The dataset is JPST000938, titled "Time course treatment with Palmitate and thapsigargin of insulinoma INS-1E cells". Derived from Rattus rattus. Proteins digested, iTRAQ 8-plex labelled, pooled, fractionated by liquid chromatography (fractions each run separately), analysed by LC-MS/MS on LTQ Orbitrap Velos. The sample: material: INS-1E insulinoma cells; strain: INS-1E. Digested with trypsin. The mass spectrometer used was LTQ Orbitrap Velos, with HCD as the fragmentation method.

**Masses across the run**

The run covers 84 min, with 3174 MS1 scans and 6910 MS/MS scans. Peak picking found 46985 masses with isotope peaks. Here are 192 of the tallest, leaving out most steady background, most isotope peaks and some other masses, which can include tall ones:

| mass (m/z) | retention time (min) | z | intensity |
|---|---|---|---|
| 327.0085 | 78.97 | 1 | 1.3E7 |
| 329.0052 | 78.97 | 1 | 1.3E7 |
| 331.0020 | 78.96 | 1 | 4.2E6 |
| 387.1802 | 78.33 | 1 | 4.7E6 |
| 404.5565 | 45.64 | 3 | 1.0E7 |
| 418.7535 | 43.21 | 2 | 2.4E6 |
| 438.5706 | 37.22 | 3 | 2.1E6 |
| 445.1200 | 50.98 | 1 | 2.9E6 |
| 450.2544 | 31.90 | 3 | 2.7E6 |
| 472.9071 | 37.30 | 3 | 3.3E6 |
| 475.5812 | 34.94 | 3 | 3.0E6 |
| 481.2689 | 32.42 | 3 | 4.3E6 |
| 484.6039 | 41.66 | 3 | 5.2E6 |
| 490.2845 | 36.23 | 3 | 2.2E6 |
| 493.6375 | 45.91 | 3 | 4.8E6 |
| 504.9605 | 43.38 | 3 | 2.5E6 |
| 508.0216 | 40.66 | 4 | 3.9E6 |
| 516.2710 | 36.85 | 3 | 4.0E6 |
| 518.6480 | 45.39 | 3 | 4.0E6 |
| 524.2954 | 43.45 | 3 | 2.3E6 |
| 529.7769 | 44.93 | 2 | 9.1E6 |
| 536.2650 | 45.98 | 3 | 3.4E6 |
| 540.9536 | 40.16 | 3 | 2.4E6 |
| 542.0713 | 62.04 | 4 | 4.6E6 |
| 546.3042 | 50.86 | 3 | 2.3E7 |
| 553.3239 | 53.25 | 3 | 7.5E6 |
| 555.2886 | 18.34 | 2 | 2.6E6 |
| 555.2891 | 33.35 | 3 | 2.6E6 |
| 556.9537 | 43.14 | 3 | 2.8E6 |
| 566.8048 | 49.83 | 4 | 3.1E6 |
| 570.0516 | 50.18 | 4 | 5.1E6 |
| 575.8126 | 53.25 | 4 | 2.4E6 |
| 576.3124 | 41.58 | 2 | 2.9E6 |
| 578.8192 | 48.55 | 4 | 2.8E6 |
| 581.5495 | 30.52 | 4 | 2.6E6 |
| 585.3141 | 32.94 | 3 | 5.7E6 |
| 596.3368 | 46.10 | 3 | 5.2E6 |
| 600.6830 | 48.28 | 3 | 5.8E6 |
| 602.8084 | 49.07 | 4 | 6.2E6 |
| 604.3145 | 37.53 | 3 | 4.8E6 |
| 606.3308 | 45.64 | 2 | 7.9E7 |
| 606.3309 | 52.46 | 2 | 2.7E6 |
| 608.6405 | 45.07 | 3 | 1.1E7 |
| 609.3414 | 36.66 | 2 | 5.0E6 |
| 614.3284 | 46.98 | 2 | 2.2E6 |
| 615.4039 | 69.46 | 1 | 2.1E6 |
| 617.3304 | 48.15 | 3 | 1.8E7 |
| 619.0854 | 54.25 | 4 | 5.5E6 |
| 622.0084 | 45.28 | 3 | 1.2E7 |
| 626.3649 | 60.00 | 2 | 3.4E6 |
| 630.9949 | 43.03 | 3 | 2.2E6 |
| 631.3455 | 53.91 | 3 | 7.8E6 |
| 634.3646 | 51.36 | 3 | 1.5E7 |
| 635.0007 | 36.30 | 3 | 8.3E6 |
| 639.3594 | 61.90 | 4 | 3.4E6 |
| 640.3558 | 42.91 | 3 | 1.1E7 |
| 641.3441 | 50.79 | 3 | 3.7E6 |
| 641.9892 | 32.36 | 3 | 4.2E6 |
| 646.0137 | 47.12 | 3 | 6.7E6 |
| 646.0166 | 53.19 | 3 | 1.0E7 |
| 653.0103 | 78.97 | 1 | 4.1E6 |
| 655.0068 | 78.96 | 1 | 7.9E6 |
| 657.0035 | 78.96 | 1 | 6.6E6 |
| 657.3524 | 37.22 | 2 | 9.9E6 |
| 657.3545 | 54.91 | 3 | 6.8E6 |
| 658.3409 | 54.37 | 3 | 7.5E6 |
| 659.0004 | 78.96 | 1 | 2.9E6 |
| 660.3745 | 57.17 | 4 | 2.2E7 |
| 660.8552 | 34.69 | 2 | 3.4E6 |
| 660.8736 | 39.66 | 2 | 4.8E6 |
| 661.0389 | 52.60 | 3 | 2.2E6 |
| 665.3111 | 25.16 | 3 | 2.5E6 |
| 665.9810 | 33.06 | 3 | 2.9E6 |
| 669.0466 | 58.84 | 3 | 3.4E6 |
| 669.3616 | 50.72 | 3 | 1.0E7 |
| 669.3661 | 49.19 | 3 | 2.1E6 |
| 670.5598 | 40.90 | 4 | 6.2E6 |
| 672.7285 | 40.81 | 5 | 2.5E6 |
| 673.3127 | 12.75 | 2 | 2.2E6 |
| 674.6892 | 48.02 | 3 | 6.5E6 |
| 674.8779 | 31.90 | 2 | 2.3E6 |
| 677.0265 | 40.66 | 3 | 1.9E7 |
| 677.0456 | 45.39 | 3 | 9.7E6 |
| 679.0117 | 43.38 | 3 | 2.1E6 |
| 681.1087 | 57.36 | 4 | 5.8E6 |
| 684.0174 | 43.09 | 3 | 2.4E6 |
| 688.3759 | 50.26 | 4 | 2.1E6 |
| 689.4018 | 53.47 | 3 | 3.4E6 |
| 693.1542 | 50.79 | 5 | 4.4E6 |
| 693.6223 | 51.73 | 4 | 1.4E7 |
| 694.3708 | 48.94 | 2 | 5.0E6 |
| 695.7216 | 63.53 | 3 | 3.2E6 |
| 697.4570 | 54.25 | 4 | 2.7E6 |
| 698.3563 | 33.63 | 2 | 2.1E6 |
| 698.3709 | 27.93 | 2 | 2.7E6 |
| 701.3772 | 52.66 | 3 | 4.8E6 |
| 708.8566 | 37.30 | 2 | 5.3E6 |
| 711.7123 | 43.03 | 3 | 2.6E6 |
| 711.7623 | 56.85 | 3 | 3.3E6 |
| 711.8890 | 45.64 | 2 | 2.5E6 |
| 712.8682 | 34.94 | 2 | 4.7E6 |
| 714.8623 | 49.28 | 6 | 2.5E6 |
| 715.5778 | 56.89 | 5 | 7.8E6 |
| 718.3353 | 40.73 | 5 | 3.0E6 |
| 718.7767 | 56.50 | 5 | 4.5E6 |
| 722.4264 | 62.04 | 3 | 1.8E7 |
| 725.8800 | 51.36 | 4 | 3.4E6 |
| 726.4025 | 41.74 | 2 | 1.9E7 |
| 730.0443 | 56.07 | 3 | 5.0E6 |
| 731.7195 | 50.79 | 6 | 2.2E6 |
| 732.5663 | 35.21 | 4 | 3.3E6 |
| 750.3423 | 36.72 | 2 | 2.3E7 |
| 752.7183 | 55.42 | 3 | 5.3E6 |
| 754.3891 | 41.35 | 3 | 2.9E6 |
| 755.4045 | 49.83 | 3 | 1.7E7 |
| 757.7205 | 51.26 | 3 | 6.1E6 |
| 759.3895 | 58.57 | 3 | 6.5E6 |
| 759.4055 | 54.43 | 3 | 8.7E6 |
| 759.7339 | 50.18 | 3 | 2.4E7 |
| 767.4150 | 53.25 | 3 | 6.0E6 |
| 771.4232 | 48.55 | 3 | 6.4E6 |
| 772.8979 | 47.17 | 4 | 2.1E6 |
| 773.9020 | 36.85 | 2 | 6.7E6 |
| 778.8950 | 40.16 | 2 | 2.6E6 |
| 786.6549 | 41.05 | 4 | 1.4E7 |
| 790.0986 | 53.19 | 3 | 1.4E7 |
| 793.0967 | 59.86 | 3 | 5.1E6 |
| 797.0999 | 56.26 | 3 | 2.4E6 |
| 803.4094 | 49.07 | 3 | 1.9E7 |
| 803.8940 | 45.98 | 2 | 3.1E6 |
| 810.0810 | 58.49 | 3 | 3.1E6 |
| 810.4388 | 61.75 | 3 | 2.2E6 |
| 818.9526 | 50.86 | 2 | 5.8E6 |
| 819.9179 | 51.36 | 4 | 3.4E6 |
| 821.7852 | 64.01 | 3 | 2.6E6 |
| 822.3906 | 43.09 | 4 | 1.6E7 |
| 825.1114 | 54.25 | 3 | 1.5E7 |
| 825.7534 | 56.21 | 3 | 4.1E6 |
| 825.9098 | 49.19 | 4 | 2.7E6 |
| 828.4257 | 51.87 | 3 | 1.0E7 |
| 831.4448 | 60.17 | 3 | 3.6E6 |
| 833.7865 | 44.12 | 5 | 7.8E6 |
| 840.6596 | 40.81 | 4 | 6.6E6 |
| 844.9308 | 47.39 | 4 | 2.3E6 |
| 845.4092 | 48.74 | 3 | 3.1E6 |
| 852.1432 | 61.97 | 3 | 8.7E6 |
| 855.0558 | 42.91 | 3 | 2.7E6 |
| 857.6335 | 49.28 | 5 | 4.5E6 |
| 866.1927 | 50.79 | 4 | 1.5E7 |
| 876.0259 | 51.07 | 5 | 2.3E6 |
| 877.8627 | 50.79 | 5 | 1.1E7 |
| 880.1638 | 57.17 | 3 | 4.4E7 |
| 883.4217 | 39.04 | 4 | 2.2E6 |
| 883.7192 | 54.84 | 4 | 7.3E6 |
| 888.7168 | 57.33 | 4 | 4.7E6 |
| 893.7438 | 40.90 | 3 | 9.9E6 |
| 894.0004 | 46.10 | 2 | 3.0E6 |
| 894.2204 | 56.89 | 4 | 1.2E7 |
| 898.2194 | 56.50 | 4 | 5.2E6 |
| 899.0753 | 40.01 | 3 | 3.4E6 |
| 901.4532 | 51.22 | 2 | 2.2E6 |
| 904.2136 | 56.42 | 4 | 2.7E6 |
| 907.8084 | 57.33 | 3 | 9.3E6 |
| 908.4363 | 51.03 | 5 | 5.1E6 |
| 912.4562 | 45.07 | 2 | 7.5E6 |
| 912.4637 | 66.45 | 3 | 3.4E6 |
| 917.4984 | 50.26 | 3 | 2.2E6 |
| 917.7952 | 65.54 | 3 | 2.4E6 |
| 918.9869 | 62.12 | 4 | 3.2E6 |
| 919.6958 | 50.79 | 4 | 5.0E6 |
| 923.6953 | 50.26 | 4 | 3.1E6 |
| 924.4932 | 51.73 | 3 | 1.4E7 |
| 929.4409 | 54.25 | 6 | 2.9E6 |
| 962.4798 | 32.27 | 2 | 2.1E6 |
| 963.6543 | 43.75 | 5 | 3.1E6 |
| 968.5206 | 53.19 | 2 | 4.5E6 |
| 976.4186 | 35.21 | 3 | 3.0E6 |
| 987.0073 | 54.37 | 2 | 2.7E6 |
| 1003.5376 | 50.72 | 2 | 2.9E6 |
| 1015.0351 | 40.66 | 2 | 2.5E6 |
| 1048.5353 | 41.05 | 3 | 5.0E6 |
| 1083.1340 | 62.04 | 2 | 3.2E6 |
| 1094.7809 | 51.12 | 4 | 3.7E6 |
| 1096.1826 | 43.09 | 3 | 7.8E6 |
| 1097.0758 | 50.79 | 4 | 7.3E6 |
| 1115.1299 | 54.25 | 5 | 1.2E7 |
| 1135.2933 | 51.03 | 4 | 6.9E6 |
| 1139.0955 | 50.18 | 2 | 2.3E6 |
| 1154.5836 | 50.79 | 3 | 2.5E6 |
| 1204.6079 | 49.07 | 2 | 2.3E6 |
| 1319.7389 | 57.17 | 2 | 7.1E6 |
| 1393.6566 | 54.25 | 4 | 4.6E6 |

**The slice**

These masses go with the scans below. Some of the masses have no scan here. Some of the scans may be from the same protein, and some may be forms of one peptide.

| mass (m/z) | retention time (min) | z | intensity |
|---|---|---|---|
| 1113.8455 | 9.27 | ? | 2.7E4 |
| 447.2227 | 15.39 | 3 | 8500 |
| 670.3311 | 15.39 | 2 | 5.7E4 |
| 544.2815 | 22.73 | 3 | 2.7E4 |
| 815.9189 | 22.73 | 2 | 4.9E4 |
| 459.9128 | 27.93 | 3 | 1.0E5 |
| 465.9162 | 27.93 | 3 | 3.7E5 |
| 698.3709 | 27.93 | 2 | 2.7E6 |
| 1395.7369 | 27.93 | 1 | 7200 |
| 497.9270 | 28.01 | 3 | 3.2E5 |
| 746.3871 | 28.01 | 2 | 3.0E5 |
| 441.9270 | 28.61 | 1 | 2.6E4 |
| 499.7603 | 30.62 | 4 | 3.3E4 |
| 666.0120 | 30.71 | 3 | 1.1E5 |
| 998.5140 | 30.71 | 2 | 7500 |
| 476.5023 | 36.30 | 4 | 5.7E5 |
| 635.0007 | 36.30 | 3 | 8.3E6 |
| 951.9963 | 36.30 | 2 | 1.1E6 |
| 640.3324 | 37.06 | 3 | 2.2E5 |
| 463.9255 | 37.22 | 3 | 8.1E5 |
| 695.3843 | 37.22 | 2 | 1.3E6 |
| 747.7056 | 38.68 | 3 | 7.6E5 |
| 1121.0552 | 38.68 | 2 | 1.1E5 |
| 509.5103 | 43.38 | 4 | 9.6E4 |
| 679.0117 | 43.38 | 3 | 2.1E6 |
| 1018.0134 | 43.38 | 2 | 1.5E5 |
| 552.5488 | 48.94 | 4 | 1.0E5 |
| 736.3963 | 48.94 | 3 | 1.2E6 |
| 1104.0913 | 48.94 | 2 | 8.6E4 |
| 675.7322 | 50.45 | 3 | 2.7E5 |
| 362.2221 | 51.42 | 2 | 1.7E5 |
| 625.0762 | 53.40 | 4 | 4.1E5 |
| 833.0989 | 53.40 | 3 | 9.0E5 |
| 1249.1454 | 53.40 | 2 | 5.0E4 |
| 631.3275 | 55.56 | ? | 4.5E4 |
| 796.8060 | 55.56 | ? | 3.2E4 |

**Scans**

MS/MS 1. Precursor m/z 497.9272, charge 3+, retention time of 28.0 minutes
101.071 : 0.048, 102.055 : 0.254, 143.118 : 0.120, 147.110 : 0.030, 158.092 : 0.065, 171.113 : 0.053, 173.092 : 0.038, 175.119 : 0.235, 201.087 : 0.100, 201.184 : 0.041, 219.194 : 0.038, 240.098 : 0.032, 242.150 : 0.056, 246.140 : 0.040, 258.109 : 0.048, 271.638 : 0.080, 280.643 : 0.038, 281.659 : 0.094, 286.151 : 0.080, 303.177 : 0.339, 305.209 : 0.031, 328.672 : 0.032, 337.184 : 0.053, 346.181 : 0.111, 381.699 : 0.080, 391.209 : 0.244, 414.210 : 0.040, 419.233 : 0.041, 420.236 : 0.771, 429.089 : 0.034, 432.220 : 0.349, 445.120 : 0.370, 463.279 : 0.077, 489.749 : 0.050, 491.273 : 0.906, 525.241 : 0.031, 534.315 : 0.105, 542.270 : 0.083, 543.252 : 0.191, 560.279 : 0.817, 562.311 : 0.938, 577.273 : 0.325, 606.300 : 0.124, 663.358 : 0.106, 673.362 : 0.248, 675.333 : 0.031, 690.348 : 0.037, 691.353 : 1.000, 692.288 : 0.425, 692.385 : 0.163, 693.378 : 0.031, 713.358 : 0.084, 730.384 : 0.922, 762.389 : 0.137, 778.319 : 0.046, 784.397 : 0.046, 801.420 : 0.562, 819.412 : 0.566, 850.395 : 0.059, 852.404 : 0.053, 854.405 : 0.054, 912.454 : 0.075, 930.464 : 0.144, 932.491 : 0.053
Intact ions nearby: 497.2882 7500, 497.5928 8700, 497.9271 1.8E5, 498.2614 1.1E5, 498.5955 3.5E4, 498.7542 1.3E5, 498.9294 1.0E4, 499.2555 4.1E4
Ion assignments: b4 691.35, b3 562.31, y6 730.38, b2 491.27, y4 560.28, b1 420.24, b6 819.41, y7 801.42, y3 432.22, y2 303.18, imm(E) 102.06, y5 673.36, y1 175.12, y4-NH3 543.25, y8 930.46, b5 762.39, int. GL-CO 143.12, a4 663.36, a3 534.32, int. AE 201.09, y6-NH3 713.36, y4-H2O 542.27, y2-NH3 286.15, y4-H2O++ 271.64, a2 463.28, y8-H2O 912.45, y1-NH3 158.09, int. LQ 242.15, int. GL 171.11, b7 932.49, y5++ 337.18, imm(Q) 101.07, int. QE 258.11, y7-NH3 784.40, y3-H2O 414.21, y4++ 280.64, int. AE-CO 173.09, int. QE-H2O 240.10, y5-NH3++ 328.67, whole tag 305.21
Call: [iTRAQ8plex]-DAAEAGLQEQR
Assignment confidence: 99%
Source protein: RNA helicase (Dhx58, D3ZD46, Rattus norvegicus)

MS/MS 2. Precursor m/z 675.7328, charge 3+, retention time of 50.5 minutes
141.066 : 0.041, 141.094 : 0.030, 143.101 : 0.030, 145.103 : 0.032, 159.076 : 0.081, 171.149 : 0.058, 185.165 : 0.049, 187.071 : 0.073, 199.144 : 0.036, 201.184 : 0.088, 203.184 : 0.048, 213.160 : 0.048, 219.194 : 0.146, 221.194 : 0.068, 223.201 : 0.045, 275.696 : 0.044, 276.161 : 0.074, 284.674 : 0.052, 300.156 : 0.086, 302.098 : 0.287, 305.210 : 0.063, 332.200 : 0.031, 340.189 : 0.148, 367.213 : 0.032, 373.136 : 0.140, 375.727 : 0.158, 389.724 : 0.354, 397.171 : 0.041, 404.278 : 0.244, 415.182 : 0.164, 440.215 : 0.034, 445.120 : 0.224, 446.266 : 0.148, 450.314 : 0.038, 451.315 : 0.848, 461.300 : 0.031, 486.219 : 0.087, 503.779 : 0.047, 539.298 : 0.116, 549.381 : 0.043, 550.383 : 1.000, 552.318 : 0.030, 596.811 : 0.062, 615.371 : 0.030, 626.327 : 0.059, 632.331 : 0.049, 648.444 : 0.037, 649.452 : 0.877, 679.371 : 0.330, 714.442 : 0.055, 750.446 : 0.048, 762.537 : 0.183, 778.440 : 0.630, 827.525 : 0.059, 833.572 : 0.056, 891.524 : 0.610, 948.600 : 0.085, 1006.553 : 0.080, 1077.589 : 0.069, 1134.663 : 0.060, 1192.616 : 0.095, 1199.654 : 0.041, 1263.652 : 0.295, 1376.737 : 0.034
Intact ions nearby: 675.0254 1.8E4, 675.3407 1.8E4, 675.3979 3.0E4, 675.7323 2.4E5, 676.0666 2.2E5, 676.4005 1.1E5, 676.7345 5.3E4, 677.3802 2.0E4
Ion assignments: y2 550.38, y3 649.45, y1 451.32, b4 778.44, b5 891.52, b3 679.37, b9 1263.65, int. N[Deamidated]AD 302.10, b1 404.28, y4 762.54, int. LN[Deamidated]AD 415.18, int. N[Deamidated]ADA 373.14, b8 1192.62, int. LN[Deamidated]A 300.16, y6 948.60, int. N[Deamidated]A-CO 159.08, b6 1006.55, int. N[Deamidated]A 187.07, b7 1077.59, whole tag 305.21, y8 1134.66, b5-CH4SO 827.53, int. VV-CO 171.15, y5 833.57, b4-CH4SO 714.44, int. VL-CO 185.17, a4 750.45, int. VL 213.16, y2++ 275.70, b9-CH4SO 1199.65, int. VV 199.14, b10 1376.74, y9-H2O++ 615.37
Call: [iTRAQ8plex]-VM[Oxidation]QVLN[Deamidated]ADAIVVK[iTRAQ8plex]
Assignment confidence: 99%
Source protein: Staphylococcal nuclease domain-containing protein 1 (Snd1, Q66X93, Rattus norvegicus)

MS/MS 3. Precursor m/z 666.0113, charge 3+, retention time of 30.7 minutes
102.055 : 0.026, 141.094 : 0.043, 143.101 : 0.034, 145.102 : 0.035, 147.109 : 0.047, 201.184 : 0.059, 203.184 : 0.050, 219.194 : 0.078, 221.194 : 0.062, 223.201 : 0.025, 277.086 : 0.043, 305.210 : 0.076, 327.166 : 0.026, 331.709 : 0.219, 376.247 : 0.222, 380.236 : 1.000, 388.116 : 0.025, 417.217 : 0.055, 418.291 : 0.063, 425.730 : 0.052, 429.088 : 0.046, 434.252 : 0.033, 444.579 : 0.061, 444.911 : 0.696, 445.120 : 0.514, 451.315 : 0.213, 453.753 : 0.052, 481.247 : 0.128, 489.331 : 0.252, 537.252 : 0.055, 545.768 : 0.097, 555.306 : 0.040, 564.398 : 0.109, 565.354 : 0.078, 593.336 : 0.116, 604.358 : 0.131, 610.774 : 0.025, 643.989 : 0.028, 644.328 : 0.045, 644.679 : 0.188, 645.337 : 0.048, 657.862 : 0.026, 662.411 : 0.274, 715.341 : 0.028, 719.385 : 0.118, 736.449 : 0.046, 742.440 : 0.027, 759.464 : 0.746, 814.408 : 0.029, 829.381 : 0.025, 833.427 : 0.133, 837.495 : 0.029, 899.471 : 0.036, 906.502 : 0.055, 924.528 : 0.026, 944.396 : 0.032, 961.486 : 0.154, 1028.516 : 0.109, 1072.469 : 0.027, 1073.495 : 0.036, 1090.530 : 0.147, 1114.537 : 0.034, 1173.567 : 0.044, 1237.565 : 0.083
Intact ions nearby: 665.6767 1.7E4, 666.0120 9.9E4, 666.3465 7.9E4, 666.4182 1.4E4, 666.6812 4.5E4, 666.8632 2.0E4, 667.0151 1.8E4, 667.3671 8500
Ion assignments: y4++ 380.24, y4 759.46, y3 662.41, b2 489.33, b1 376.25, y3++ 331.71, y1 451.32, prec-CH4SO+++ 644.68, b6 961.49, b7 1090.53, b5 833.43, b3 604.36, b4 719.39, b8 1237.57, y2 565.35, whole tag 305.21, y5 906.50, y5++ 453.75, b8-CH4SO 1173.57, int. EM[Oxidation] 277.09, b7-NH3 1073.50, y4-NH3 742.44, imm(E) 102.06
Call: [iTRAQ8plex]-AIDDNQEM[Oxidation]PPNK[iTRAQ8plex]
Assignment confidence: 99%
Source protein: THO complex subunit 2 (Thoc2, A0A0G2K8V3, Rattus norvegicus)

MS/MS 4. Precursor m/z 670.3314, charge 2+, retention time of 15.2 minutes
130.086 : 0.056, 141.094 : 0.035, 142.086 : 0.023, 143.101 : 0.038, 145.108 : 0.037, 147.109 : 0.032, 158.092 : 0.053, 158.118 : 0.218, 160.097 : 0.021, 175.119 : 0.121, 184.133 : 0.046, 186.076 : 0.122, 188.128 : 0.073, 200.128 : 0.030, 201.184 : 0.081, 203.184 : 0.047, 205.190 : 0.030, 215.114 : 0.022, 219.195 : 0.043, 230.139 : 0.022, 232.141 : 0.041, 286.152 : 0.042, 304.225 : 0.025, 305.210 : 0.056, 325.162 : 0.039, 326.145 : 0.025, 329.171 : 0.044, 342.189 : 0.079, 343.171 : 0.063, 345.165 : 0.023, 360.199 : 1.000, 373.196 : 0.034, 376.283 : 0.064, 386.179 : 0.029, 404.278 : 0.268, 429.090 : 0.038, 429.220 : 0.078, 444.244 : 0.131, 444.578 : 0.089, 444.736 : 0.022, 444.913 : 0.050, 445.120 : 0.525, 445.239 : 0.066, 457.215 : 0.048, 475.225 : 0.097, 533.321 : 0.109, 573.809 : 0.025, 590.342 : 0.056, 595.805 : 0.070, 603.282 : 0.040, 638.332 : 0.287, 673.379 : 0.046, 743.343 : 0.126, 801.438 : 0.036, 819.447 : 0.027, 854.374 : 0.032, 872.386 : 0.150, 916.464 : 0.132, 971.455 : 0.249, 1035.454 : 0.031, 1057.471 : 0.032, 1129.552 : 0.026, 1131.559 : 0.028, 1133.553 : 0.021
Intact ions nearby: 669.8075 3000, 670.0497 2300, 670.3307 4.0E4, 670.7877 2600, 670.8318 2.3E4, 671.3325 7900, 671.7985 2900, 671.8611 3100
Ion assignments: y3 360.20, prec-CH4SO++ 638.33, b1 404.28, y8-CH4SO 872.39, b6-CH4SO 916.46, y7-CH4SO 743.34, y1 175.12, b2 533.32, y4 475.23, y3-H2O 342.19, a1 376.28, y3-NH3 343.17, whole tag 305.21, b3 590.34, y1-NH3 158.09, y4-H2O 457.22, b4-CH4SO 673.38, y2 232.14, y5 603.28, b5-CH4SO 801.44, y2-NH3 215.11
Call: [iTRAQ8plex]-VEGM[Oxidation]QN[Deamidated]QGR
Assignment confidence: 98%
Source protein: Ribosome-binding protein 1 (Rrbp1, F1M853, Rattus norvegicus)

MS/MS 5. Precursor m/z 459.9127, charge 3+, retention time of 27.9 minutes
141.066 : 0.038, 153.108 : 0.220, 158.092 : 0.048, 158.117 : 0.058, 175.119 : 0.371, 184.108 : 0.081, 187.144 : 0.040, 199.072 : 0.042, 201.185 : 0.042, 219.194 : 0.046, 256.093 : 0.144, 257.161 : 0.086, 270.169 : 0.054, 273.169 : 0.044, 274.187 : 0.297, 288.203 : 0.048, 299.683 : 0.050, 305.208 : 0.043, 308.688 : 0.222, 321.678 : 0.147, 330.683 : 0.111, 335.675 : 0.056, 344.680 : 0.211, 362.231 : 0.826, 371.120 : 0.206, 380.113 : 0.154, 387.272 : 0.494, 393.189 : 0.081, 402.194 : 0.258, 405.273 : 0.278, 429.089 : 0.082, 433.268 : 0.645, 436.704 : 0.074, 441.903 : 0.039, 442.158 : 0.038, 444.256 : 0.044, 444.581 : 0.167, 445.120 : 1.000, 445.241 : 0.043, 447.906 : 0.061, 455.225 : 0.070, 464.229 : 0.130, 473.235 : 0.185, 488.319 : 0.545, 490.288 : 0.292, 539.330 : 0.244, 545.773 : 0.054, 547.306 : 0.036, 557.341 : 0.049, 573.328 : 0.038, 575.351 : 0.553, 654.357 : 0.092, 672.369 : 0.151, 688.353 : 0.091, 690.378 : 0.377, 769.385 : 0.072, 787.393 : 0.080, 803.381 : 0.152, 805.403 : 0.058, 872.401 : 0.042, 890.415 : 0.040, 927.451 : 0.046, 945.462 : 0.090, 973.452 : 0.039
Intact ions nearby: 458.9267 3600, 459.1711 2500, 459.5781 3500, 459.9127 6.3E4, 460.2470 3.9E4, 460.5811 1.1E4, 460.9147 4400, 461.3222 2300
Ion assignments: b1 362.23, b2 433.27, y5 575.35, y4 488.32, y3 387.27, y6 690.38, y1 175.12, y2 274.19, b3 490.29, a2 405.27, int. GT[Dehydrated]DD 371.12, y9++ 473.24, b6 803.38, y6-H2O 672.37, int. GT[Dehydrated]D 256.09, y9-H2O++ 464.23, b5 688.35, y9 945.46, y2-NH3 257.16, y7-H2O 787.39, y7 805.40, y5-H2O 557.34, y1-NH3 158.09, y9-H2O 927.45, whole tag 305.21, b7-H2O 872.40, int. T[Dehydrated]D 199.07, b7 890.42, b8-H2O 973.45, int. GT[Dehydrated] 141.07, b4 573.33
Call: [iTRAQ8plex]-GAGT[Dehydrated]DDSTLVR
Assignment confidence: 55%
Lower-ranked matches: [iTRAQ8plex]-GAGTD[Dehydrated]DSTLVR (30%); none of these (15%)
Localization is not certain.
Source protein: Annexin (Anxa7, F7F6D1, Rattus norvegicus)

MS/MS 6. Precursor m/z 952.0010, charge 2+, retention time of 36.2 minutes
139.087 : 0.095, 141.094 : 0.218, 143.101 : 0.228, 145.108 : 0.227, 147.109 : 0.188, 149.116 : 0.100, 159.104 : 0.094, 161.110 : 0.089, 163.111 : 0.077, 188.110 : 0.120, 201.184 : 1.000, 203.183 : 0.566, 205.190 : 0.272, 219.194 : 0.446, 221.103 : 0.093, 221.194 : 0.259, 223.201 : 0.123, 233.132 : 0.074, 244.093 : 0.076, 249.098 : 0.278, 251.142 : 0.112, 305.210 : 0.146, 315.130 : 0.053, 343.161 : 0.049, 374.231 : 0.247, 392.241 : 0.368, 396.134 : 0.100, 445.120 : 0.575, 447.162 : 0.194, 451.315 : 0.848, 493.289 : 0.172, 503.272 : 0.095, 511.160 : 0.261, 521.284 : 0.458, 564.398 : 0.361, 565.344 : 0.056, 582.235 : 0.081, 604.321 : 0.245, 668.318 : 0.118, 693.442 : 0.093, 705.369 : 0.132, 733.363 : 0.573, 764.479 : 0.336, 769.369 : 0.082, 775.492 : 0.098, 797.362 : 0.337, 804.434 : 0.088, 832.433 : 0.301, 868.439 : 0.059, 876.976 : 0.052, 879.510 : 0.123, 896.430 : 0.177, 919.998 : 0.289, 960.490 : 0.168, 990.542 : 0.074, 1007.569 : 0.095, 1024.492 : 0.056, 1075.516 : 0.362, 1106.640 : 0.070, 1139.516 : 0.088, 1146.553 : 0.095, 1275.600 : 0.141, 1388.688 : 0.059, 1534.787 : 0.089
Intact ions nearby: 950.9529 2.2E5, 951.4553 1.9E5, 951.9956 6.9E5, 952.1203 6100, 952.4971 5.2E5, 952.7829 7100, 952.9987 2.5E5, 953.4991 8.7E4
Ion assignments: y1 451.32, b4-CH4SO 733.36, b2 521.28, b1 392.24, b7-CH4SO 1075.52, y2 564.40, b4 797.36, y4 764.48, b5-CH4SO 832.43, prec-CH4SO++ 920.00, b3-CH4SO 604.32, b5 896.43, a2 493.29, b6-CH4SO 960.49, whole tag 305.21, b9-CH4SO 1275.60, y5 879.51, b3 668.32, b8-CH4SO 1146.55, b2-H2O 503.27, y6 1007.57, y3 693.44, b7 1139.52, a4 769.37, y6-NH3 990.54, y7 1106.64, a5 868.44, b10-CH4SO 1388.69, b6 1024.49, int. QDA 315.13, int. VQD 343.16
Call: [iTRAQ8plex]-SEM[Oxidation]EVQDAELK[iTRAQ8plex]
Assignment confidence: 99%
Source protein: Proliferation-associated protein 2G4 (Pa2g4, Q6AYD3, Rattus norvegicus)

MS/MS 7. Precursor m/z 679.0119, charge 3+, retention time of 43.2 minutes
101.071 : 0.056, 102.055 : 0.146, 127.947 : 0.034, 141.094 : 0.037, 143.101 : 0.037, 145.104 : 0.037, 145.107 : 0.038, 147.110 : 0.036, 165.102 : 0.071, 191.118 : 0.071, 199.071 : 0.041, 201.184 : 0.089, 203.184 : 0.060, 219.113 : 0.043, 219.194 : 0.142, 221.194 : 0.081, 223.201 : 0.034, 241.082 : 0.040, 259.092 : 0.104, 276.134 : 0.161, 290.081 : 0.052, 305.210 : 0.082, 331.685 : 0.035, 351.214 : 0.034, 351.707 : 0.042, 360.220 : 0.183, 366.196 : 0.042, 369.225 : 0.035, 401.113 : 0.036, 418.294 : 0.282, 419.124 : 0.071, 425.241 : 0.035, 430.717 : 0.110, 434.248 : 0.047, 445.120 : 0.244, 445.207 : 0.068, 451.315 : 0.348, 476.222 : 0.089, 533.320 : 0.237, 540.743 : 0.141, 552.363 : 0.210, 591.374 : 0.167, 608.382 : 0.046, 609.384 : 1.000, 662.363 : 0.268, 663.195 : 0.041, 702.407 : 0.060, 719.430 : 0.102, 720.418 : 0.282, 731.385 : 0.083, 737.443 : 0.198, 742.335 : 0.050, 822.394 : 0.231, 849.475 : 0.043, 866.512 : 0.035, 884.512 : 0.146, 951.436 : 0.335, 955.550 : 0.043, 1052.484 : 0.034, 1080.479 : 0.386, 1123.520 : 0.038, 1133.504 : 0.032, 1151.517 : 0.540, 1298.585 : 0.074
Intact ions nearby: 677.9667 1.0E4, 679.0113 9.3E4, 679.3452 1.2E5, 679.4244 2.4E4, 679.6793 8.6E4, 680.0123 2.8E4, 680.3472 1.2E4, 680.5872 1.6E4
Ion assignments: y3 609.38, b7 1151.52, b6 1080.48, y1 451.32, b5 951.44, b1 418.29, y4-NH3 720.42, b3 662.36, b2 533.32, b4 822.39, y2 552.36, y4 737.44, y4-H2O++ 360.22, y3-H2O 591.37, int. FQ 276.13, imm(E) 102.06, y5 884.51, int. EE 259.09, y4-H2O 719.43, whole tag 305.21, b8 1298.59, int. AF-CO 191.12, int. EC[Carbamidomethyl]E 419.12, imm(Q) 101.07, int. EC[Carbamidomethyl] 290.08, y5-NH3++ 434.25, int. AF 219.11, y6 955.55, int. EE-H2O 241.08, a7 1123.52, int. EC[Carbamidomethyl]E-H2O 401.11, y4++ 369.23, a6 1052.48, b7-H2O 1133.50
Call: [iTRAQ8plex]-LDEC[Carbamidomethyl]EEAFQGTK[iTRAQ8plex]
Assignment confidence: 99%
Source protein: Proteasome activator complex subunit 3 (Psme3, F7EVD4, Rattus norvegicus)

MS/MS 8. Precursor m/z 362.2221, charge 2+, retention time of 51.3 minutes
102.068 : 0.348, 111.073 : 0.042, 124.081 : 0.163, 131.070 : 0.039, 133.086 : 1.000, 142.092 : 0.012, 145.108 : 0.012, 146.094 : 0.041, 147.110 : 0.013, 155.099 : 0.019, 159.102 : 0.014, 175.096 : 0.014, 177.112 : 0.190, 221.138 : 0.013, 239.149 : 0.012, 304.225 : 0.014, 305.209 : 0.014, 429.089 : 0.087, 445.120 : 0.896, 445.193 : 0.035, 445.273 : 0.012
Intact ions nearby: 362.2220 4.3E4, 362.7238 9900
Ion assignments: none made
Call: unknown

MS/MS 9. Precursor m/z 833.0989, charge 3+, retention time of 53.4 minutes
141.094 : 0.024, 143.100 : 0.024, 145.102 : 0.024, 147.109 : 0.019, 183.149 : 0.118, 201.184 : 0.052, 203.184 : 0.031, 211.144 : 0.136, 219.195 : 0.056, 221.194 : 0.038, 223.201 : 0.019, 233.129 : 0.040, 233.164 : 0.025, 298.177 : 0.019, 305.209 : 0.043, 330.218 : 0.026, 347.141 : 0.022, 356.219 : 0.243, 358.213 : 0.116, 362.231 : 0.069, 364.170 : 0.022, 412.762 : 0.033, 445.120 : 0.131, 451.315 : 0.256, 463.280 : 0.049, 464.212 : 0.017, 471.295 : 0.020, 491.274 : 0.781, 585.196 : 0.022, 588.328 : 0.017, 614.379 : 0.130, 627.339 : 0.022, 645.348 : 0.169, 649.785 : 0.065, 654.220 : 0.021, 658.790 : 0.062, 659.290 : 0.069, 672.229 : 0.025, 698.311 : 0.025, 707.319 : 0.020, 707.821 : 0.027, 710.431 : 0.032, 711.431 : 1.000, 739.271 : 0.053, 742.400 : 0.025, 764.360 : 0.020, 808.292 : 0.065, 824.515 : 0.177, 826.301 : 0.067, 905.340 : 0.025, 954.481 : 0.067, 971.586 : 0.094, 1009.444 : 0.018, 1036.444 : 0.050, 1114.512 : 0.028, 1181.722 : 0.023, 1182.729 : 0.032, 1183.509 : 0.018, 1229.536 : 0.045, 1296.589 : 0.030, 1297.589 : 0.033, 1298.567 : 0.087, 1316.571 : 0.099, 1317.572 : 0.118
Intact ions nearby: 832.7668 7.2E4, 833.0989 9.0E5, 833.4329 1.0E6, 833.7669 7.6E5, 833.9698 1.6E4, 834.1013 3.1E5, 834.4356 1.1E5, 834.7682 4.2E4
Ion assignments: y3 711.43, b2 491.27, y1 451.32, y3++ 356.22, y4 824.52, b4 645.35, int. PL 211.14, y2 614.38, b10 M+1 1317.57, int. PL-CO 183.15, int. PLF 358.21, b10 1316.57, y5 971.59, b10-H2O 1298.57, b1 362.23, b7 954.48, a2 463.28, b9 1229.54, whole tag 305.21, y4++ 412.76, y7 M+1 1182.73, b8 1114.51, b5 742.40, int. PPDC[Carbamidomethyl]DS 672.23, y7 1181.72, b4-H2O 627.34, int. PPDC[Carbamidomethyl]D 585.20, int. PLFL 471.30, int. SPL 298.18, b3 588.33, int. PGPPD 464.21
Call: [iTRAQ8plex]-GEPGPPDC[Carbamidomethyl]DSPLFLPYK[iTRAQ8plex]
Assignment confidence: 99%
Source protein: Ribosome-binding protein 1 (Rrbp1, F1M853, Rattus norvegicus)

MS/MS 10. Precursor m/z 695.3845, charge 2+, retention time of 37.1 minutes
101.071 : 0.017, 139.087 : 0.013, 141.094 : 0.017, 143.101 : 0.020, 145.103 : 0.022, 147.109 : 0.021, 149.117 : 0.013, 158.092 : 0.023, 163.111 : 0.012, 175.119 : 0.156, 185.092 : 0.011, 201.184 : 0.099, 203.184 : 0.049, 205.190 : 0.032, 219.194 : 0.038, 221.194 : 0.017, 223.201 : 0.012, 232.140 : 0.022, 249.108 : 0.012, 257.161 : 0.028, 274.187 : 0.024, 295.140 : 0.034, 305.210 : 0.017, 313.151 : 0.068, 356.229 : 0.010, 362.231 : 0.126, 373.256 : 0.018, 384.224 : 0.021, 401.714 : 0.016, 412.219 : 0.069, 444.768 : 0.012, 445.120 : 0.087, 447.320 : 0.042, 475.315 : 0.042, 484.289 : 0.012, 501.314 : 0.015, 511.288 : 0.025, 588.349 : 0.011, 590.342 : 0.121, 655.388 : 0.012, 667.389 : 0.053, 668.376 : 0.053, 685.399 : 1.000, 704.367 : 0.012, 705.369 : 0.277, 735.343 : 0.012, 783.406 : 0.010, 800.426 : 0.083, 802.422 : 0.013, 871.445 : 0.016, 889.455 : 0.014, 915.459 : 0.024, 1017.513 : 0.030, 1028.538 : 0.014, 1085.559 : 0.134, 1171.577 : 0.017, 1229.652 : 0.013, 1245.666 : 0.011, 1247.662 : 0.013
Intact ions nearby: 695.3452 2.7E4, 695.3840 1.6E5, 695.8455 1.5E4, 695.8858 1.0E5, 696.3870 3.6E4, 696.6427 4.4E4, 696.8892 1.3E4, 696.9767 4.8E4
Ion assignments: y6 685.40, b4 705.37, y1 175.12, b1 362.23, b3 590.34, y7 800.43, int. PSQV 412.22, int. PSQ 313.15, y6-NH3 668.38, y6-H2O 667.39, b2 475.32, a2 447.32, int. PSQ-H2O 295.14, b7 1017.51, y2-NH3 257.16, int. PSQVV 511.29, y2 274.19, y8 915.46, y1-NH3 158.09, y3 373.26, whole tag 305.21, imm(Q) 101.07, b6-H2O 871.45, y4 501.31, b6 889.46, y9 1028.54, b5 802.42, y4-NH3 484.29, y5 588.35, int. PS 185.09, y7-NH3 783.41, y3-NH3 356.23
Call: [iTRAQ8plex]-GLDDPSQVVR
Assignment confidence: 99%
Source protein: Importin 4 (Predicted), isoform CRA_b (Ipo4, A6KH24, Rattus norvegicus)

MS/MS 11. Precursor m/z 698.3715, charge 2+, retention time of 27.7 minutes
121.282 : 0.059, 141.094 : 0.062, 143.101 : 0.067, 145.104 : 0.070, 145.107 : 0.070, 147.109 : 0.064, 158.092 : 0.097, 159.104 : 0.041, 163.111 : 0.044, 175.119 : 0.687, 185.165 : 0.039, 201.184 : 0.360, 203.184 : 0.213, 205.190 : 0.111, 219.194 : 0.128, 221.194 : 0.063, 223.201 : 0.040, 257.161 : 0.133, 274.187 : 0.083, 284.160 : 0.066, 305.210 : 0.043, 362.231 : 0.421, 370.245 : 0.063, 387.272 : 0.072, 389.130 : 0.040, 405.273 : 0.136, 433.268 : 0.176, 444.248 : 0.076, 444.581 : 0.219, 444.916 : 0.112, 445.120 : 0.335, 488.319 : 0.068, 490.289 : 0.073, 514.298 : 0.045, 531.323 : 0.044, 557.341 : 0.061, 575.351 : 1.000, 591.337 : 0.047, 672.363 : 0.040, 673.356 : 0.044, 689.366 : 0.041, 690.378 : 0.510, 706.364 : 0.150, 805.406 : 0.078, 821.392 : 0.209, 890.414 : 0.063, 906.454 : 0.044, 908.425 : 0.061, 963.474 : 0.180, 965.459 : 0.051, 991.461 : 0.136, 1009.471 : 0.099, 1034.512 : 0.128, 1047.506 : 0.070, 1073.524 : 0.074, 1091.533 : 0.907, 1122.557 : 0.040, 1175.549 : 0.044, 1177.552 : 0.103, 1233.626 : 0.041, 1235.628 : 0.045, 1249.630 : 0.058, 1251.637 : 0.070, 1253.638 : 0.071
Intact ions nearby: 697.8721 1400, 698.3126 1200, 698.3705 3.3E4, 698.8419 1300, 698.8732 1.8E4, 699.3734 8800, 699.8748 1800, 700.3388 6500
Ion assignments: y5 575.35, y1 175.12, y6 690.38, b1 362.23, b6 821.39, y9 963.47, b2 433.27, b5 706.36, a2 405.27, b8-H2O 991.46, y2-NH3 257.16, y10 1034.51, b8 1009.47, y1-NH3 158.09, y2 274.19, y7 805.41, b3 490.29, y3 387.27, y4 488.32, y3-NH3 370.25, b7-H2O 890.41, y5-H2O 557.34, b7 908.43, b4 591.34, y8 906.45, y6-NH3 673.36, whole tag 305.21, prec-H2O++ 689.37, int. GTDD 389.13, b9 1122.56, y6-H2O 672.36
Call: [iTRAQ8plex]-GAGTDDSTLVR
Assignment confidence: 99%
Source protein: Annexin (Anxa7, F7F6D1, Rattus norvegicus)

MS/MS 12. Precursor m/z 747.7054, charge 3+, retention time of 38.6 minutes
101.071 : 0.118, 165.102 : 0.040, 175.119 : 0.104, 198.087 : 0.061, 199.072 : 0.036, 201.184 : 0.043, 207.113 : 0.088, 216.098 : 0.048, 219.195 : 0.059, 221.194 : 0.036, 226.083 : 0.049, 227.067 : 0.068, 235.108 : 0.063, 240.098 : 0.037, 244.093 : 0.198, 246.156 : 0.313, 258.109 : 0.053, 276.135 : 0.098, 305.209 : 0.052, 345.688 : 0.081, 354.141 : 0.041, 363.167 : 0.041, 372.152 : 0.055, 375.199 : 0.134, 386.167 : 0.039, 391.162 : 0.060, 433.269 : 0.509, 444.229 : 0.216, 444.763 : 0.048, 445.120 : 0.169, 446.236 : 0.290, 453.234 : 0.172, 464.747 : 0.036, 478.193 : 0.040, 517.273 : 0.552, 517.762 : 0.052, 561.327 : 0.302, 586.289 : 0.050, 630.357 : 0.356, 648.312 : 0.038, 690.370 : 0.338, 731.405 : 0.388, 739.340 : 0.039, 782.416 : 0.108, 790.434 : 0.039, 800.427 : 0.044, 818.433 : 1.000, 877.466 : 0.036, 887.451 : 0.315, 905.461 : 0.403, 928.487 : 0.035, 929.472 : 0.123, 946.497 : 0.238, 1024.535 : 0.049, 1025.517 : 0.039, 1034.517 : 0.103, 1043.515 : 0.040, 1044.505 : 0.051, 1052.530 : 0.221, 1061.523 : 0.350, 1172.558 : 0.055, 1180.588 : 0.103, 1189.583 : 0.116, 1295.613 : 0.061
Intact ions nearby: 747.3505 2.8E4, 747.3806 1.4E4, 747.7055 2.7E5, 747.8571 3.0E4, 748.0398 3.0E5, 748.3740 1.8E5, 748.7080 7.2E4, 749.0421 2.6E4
Ion assignments: b4 818.43, y5 517.27, b1 433.27, b5 905.46, y7 731.41, y6 630.36, y10 1061.52, b3 690.37, b5-H2O 887.45, y2 246.16, b2 561.33, y4 446.24, y9 946.50, b6 1052.53, int. QD 244.09, y3 375.20, y9-NH3 929.47, imm(Q) 101.07, y11 1189.58, y1 175.12, b7 1180.59, b6-H2O 1034.52, int. FQ 276.14, int. SF-CO 207.11, int. SF 235.11, b8 1295.61, int. QS-H2O 198.09, int. FQD 391.16, y11-NH3 1172.56, int. QDQ 372.15, int. QE 258.11, whole tag 305.21, y10-NH3 1044.51, y11-H2O++ 586.29, a6 1024.54, int. QS 216.10, b4-H2O 800.43, int. QSF 363.17, y10-H2O 1043.52, int. SFQD 478.19, int. QEQ 386.17, a4 790.43, int. QE-H2O 240.10, y9-H2O++ 464.75, a5 877.47, y9-H2O 928.49
Call: [iTRAQ8plex]-QQEQSFQDQSTLAAEAR
Assignment confidence: 99%
Source protein: tRNA-splicing endonuclease subunit Sen34 (Tsen34, A0ABK0L8H2, Rattus norvegicus)

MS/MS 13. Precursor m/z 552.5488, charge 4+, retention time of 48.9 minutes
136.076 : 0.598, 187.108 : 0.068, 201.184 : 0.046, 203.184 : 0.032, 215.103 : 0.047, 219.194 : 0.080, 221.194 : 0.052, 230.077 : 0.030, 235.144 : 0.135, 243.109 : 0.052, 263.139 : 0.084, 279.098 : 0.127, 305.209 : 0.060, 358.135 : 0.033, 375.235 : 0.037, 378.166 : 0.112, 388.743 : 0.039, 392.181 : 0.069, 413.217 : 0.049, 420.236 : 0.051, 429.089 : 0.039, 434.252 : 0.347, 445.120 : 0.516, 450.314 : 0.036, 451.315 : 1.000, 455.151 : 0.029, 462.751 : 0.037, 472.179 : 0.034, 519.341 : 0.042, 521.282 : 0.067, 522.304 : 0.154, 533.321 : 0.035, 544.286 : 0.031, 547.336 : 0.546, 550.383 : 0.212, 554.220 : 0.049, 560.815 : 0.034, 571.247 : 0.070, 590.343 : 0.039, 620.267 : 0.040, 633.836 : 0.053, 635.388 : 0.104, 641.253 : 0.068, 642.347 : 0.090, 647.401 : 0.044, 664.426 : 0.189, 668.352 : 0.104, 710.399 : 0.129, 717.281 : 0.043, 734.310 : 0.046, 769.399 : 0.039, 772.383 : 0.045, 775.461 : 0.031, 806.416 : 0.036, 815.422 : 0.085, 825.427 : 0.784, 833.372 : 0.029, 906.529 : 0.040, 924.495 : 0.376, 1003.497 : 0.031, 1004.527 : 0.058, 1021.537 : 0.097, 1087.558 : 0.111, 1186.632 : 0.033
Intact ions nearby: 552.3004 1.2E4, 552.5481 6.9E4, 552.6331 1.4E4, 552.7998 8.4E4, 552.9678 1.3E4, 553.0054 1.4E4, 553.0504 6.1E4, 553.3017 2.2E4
Ion assignments: y1 451.32, b4 825.43, imm(Y) 136.08, b2 547.34, b5 924.50, b1 434.25, y2 550.38, y3 664.43, int. VY-CO 235.14, b3 710.40, int. YD 279.10, int. YDV 378.17, b6 1087.56, y8++ 642.35, int. VY 263.14, int. LYD 392.18, int. DV-CO 187.11, whole tag 305.21, y6-NH3 1004.53, y8-NH3++ 633.84, int. NQ 243.11, int. DV 215.10, y3-NH3 647.40, a2 519.34, y5 906.53, int. DNQN 472.18, y7++ 560.82, b7 1186.63, int. DNQ 358.14, y4-NH3 775.46, int. DN 230.08
Call: [iTRAQ8plex]-ELYDVYVDNQNVK[iTRAQ8plex]
Assignment confidence: 99%
Source protein: DENN domain-containing protein 11 (Dennd11, Q0PGW2, Rattus norvegicus)
Probable co-eluting peptide: [iTRAQ8plex]-DLGTDSQIFISR/3 at m/z 552.63, with y3 375.24, y4 522.30, b2 533.32, b3 590.34, y5 635.39, b5 806.42

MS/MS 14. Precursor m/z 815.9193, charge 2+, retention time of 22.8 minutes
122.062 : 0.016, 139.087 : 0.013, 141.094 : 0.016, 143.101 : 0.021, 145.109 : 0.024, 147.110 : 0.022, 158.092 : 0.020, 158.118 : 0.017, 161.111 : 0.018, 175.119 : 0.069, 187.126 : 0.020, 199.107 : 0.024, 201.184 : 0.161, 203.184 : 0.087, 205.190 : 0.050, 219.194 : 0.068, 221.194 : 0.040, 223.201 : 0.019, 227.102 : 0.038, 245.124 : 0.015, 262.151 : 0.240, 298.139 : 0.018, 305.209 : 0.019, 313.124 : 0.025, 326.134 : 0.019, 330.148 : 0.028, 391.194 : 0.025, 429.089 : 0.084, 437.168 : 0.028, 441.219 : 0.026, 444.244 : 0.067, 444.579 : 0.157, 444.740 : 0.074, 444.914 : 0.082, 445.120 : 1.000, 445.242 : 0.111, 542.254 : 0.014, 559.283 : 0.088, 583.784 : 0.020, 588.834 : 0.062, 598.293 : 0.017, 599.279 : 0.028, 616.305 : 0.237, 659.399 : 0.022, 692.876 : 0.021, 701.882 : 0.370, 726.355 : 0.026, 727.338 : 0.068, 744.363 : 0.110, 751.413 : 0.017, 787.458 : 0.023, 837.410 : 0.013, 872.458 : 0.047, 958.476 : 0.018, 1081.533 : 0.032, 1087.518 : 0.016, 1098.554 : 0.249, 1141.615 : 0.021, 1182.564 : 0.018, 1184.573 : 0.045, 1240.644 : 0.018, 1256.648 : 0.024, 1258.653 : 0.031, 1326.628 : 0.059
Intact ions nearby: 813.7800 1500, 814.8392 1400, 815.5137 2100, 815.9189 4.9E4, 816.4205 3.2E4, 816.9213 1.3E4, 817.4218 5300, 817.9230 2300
Ion assignments: y10++ 701.88, y2 262.15, y6 616.31, y7 744.36, y5 559.28, y1 175.12, y7-NH3 727.34, y8++ 588.83, b4-H2O 437.17, y6-NH3 599.28, y7-H2O 726.36, y3 391.19, int. PEK[iTRAQ8plex]Q 787.46, int. PEK[iTRAQ8plex] 659.40, y10-H2O++ 692.88, y1-NH3 158.09, whole tag 305.21, b3 326.13, a3 298.14, b9 1240.64, y6-H2O 598.29, y2-NH3 245.12, y5-NH3 542.25
Call: [Acetyl]-ADPEK[iTRAQ8plex]QGPAESR
Assignment confidence: 99%
Source protein: Nucleosome assembly protein 1-like 5 (Nap1l5, Q5PPG6, Rattus norvegicus)

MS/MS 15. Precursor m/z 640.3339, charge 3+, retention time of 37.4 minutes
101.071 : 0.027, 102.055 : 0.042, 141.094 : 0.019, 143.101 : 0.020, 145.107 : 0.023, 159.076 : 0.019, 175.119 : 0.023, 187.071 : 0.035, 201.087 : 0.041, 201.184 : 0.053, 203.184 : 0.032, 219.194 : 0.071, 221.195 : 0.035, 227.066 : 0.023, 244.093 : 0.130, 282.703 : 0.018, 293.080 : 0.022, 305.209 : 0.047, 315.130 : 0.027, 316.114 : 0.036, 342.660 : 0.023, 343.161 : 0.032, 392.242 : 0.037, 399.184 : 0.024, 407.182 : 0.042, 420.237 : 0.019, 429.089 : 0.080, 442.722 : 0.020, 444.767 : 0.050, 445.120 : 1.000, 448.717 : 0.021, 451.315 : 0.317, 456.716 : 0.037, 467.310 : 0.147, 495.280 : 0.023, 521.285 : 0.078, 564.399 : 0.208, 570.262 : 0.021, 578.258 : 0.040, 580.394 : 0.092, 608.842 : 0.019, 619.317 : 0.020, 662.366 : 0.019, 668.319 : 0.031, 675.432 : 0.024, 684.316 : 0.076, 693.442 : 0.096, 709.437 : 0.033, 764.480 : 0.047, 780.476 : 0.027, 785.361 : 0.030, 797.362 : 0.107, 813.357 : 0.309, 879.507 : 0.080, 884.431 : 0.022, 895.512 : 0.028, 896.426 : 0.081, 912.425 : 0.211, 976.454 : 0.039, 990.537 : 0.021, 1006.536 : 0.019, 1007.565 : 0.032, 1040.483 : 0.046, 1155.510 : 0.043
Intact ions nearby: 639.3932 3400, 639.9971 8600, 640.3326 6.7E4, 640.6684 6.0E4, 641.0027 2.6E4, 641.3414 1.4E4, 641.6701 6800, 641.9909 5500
Against scan 6, the neutral mass is about 15.99 Da heavier. Shared peaks include that scan's b1, b2, y1, y2, y3, y4, y5 and y6. Moved by the same mass: scan 6's b3 to 684.32, b4 to 813.36, b5 to 912.43, b6 to 1040.48, b7 to 1155.51.
Ion assignments: y1 451.32, b4 813.36, b5 912.43, y2 564.40, y3 693.44, y5 879.51, b2 521.29, b3 684.32, whole tag 305.21, y4 764.48, b6 1040.48, b7 1155.51, imm(E) 102.06, b1 392.24, int. DAE 316.11, int. VQD 343.16, y6 1007.57, a4 785.36, int. QDA 315.13, imm(Q) 101.07, y3-H2O 675.43, y6-H2O++ 495.28, a5 884.43, y6-NH3 990.54, y2++ 282.70
Call: [iTRAQ8plex]-SEM[Dioxidation]EVQDAELK[iTRAQ8plex]
Assignment confidence: 90%
Source protein: Proliferation-associated protein 2G4 (Pa2g4, Q6AYD3, Rattus norvegicus)

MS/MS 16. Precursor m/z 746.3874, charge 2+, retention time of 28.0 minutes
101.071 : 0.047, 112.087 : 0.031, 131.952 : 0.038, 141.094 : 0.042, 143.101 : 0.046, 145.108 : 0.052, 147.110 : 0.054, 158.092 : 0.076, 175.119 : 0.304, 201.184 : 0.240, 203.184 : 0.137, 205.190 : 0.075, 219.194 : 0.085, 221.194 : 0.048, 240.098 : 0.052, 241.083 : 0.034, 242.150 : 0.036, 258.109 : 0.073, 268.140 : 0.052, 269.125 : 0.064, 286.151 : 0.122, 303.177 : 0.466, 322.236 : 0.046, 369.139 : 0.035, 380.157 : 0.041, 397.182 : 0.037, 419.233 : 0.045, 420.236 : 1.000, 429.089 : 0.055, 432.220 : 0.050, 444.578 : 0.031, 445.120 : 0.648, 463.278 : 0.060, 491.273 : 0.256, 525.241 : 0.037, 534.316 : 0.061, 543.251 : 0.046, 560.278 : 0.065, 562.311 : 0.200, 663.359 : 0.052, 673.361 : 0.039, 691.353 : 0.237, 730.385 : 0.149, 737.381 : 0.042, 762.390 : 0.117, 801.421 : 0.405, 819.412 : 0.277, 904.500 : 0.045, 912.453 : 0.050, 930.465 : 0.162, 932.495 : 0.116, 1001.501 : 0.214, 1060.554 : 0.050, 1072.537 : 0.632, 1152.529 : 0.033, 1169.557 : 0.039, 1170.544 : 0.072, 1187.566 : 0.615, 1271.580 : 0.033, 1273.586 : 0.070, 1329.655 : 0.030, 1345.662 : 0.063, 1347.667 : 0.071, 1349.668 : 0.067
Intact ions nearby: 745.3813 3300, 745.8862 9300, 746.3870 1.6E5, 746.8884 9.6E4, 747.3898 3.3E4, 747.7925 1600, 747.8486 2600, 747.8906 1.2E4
The same neutral mass as scan 1, in a different charge state and at about the same time. Recurring here: scan 1's y1, y2, y3, y4, y5, y6, y7 and y8.
Ion assignments: b1 420.24, y10 1072.54, y2 303.18, y7 801.42, y1 175.12, b6 819.41, b2 491.27, b4 691.35, y9 1001.50, b3 562.31, y8 930.47, y6 730.39, y2-NH3 286.15, b5 762.39, b7 932.50, y1-NH3 158.09, int. QE 258.11, y4 560.28, a3 534.32, a2 463.28, int. QE-H2O 240.10, a4 663.36, y3 432.22, b8 1060.55, y8-H2O 912.45, imm(Q) 101.07, y4-NH3 543.25, a7 904.50, prec-H2O++ 737.38, y5 673.36, int. LQ 242.15, imm(R-NH3) 112.09
Call: [iTRAQ8plex]-DAAEAGLQEQR
Assignment confidence: 99%
Source protein: RNA helicase (Dhx58, D3ZD46, Rattus norvegicus)

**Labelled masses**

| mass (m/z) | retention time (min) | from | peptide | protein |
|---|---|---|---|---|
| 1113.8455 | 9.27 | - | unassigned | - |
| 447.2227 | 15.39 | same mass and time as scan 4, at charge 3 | [iTRAQ8plex]-VEGM[Oxidation]QN[Deamidated]QGR | Rrbp1 |
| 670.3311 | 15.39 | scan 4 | [iTRAQ8plex]-VEGM[Oxidation]QN[Deamidated]QGR | Rrbp1 |
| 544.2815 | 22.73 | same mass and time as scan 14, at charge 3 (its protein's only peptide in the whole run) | [Acetyl]-ADPEK[iTRAQ8plex]QGPAESR | Nap1l5 (rests on one peptide) |
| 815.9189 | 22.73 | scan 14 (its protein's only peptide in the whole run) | [Acetyl]-ADPEK[iTRAQ8plex]QGPAESR | Nap1l5 (rests on one peptide) |
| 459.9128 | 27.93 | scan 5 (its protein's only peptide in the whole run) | [iTRAQ8plex]-GAGT[Dehydrated]DDSTLVR (site uncertain) | Anxa7 (rests on one peptide) |
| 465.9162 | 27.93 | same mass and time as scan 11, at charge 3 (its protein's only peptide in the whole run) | [iTRAQ8plex]-GAGTDDSTLVR | Anxa7 (rests on one peptide) |
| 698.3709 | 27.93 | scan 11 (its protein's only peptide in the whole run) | [iTRAQ8plex]-GAGTDDSTLVR | Anxa7 (rests on one peptide) |
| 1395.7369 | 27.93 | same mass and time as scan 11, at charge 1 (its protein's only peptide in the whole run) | [iTRAQ8plex]-GAGTDDSTLVR | Anxa7 (rests on one peptide) |
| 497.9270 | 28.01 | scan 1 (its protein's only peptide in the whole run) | [iTRAQ8plex]-DAAEAGLQEQR | Dhx58 (rests on one peptide) |
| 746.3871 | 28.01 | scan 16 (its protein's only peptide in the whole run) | [iTRAQ8plex]-DAAEAGLQEQR | Dhx58 (rests on one peptide) |
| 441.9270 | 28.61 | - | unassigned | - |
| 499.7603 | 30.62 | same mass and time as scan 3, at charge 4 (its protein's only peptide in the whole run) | [iTRAQ8plex]-AIDDNQEM[Oxidation]PPNK[iTRAQ8plex] | Thoc2 (rests on one peptide) |
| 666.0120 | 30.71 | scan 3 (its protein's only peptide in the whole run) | [iTRAQ8plex]-AIDDNQEM[Oxidation]PPNK[iTRAQ8plex] | Thoc2 (rests on one peptide) |
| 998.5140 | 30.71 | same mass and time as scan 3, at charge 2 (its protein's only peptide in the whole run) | [iTRAQ8plex]-AIDDNQEM[Oxidation]PPNK[iTRAQ8plex] | Thoc2 (rests on one peptide) |
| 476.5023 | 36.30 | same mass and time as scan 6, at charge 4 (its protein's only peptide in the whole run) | [iTRAQ8plex]-SEM[Oxidation]EVQDAELK[iTRAQ8plex] | Pa2g4 (rests on one peptide) |
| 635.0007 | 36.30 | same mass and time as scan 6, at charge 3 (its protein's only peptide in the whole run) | [iTRAQ8plex]-SEM[Oxidation]EVQDAELK[iTRAQ8plex] | Pa2g4 (rests on one peptide) |
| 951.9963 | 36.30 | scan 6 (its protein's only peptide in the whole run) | [iTRAQ8plex]-SEM[Oxidation]EVQDAELK[iTRAQ8plex] | Pa2g4 (rests on one peptide) |
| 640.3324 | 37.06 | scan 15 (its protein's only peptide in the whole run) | [iTRAQ8plex]-SEM[Dioxidation]EVQDAELK[iTRAQ8plex] | Pa2g4 (rests on one peptide) |
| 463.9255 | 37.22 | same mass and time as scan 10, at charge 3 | [iTRAQ8plex]-GLDDPSQVVR | Ipo4 |
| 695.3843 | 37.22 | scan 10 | [iTRAQ8plex]-GLDDPSQVVR | Ipo4 |
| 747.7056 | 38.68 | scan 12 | [iTRAQ8plex]-QQEQSFQDQSTLAAEAR | Tsen34 |
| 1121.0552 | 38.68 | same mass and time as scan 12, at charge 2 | [iTRAQ8plex]-QQEQSFQDQSTLAAEAR | Tsen34 |
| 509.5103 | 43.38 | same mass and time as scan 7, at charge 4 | [iTRAQ8plex]-LDEC[Carbamidomethyl]EEAFQGTK[iTRAQ8plex] | Psme3 |
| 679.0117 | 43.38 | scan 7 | [iTRAQ8plex]-LDEC[Carbamidomethyl]EEAFQGTK[iTRAQ8plex] | Psme3 |
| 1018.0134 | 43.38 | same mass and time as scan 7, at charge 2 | [iTRAQ8plex]-LDEC[Carbamidomethyl]EEAFQGTK[iTRAQ8plex] | Psme3 |
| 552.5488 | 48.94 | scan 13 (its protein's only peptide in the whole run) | [iTRAQ8plex]-ELYDVYVDNQNVK[iTRAQ8plex] | Dennd11 (rests on one peptide) |
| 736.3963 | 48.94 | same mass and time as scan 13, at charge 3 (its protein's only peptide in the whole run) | [iTRAQ8plex]-ELYDVYVDNQNVK[iTRAQ8plex] | Dennd11 (rests on one peptide) |
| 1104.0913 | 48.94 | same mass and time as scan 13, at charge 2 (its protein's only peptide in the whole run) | [iTRAQ8plex]-ELYDVYVDNQNVK[iTRAQ8plex] | Dennd11 (rests on one peptide) |
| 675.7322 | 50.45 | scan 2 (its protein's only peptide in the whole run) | [iTRAQ8plex]-VM[Oxidation]QVLN[Deamidated]ADAIVVK[iTRAQ8plex] | Snd1 (rests on one peptide) |
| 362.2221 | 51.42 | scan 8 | unassigned | - |
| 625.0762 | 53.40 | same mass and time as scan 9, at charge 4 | [iTRAQ8plex]-GEPGPPDC[Carbamidomethyl]DSPLFLPYK[iTRAQ8plex] | Rrbp1 |
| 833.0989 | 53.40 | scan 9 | [iTRAQ8plex]-GEPGPPDC[Carbamidomethyl]DSPLFLPYK[iTRAQ8plex] | Rrbp1 |
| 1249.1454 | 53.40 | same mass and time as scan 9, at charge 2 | [iTRAQ8plex]-GEPGPPDC[Carbamidomethyl]DSPLFLPYK[iTRAQ8plex] | Rrbp1 |
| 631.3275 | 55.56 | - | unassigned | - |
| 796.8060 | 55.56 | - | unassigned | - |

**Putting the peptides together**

- Scans 4 and 9: 2 peptides of Ribosome-binding protein 1 (Rrbp1, F1M853, Rattus norvegicus). These scans cover residues 522-530 and 685-701 of its 1453 residues.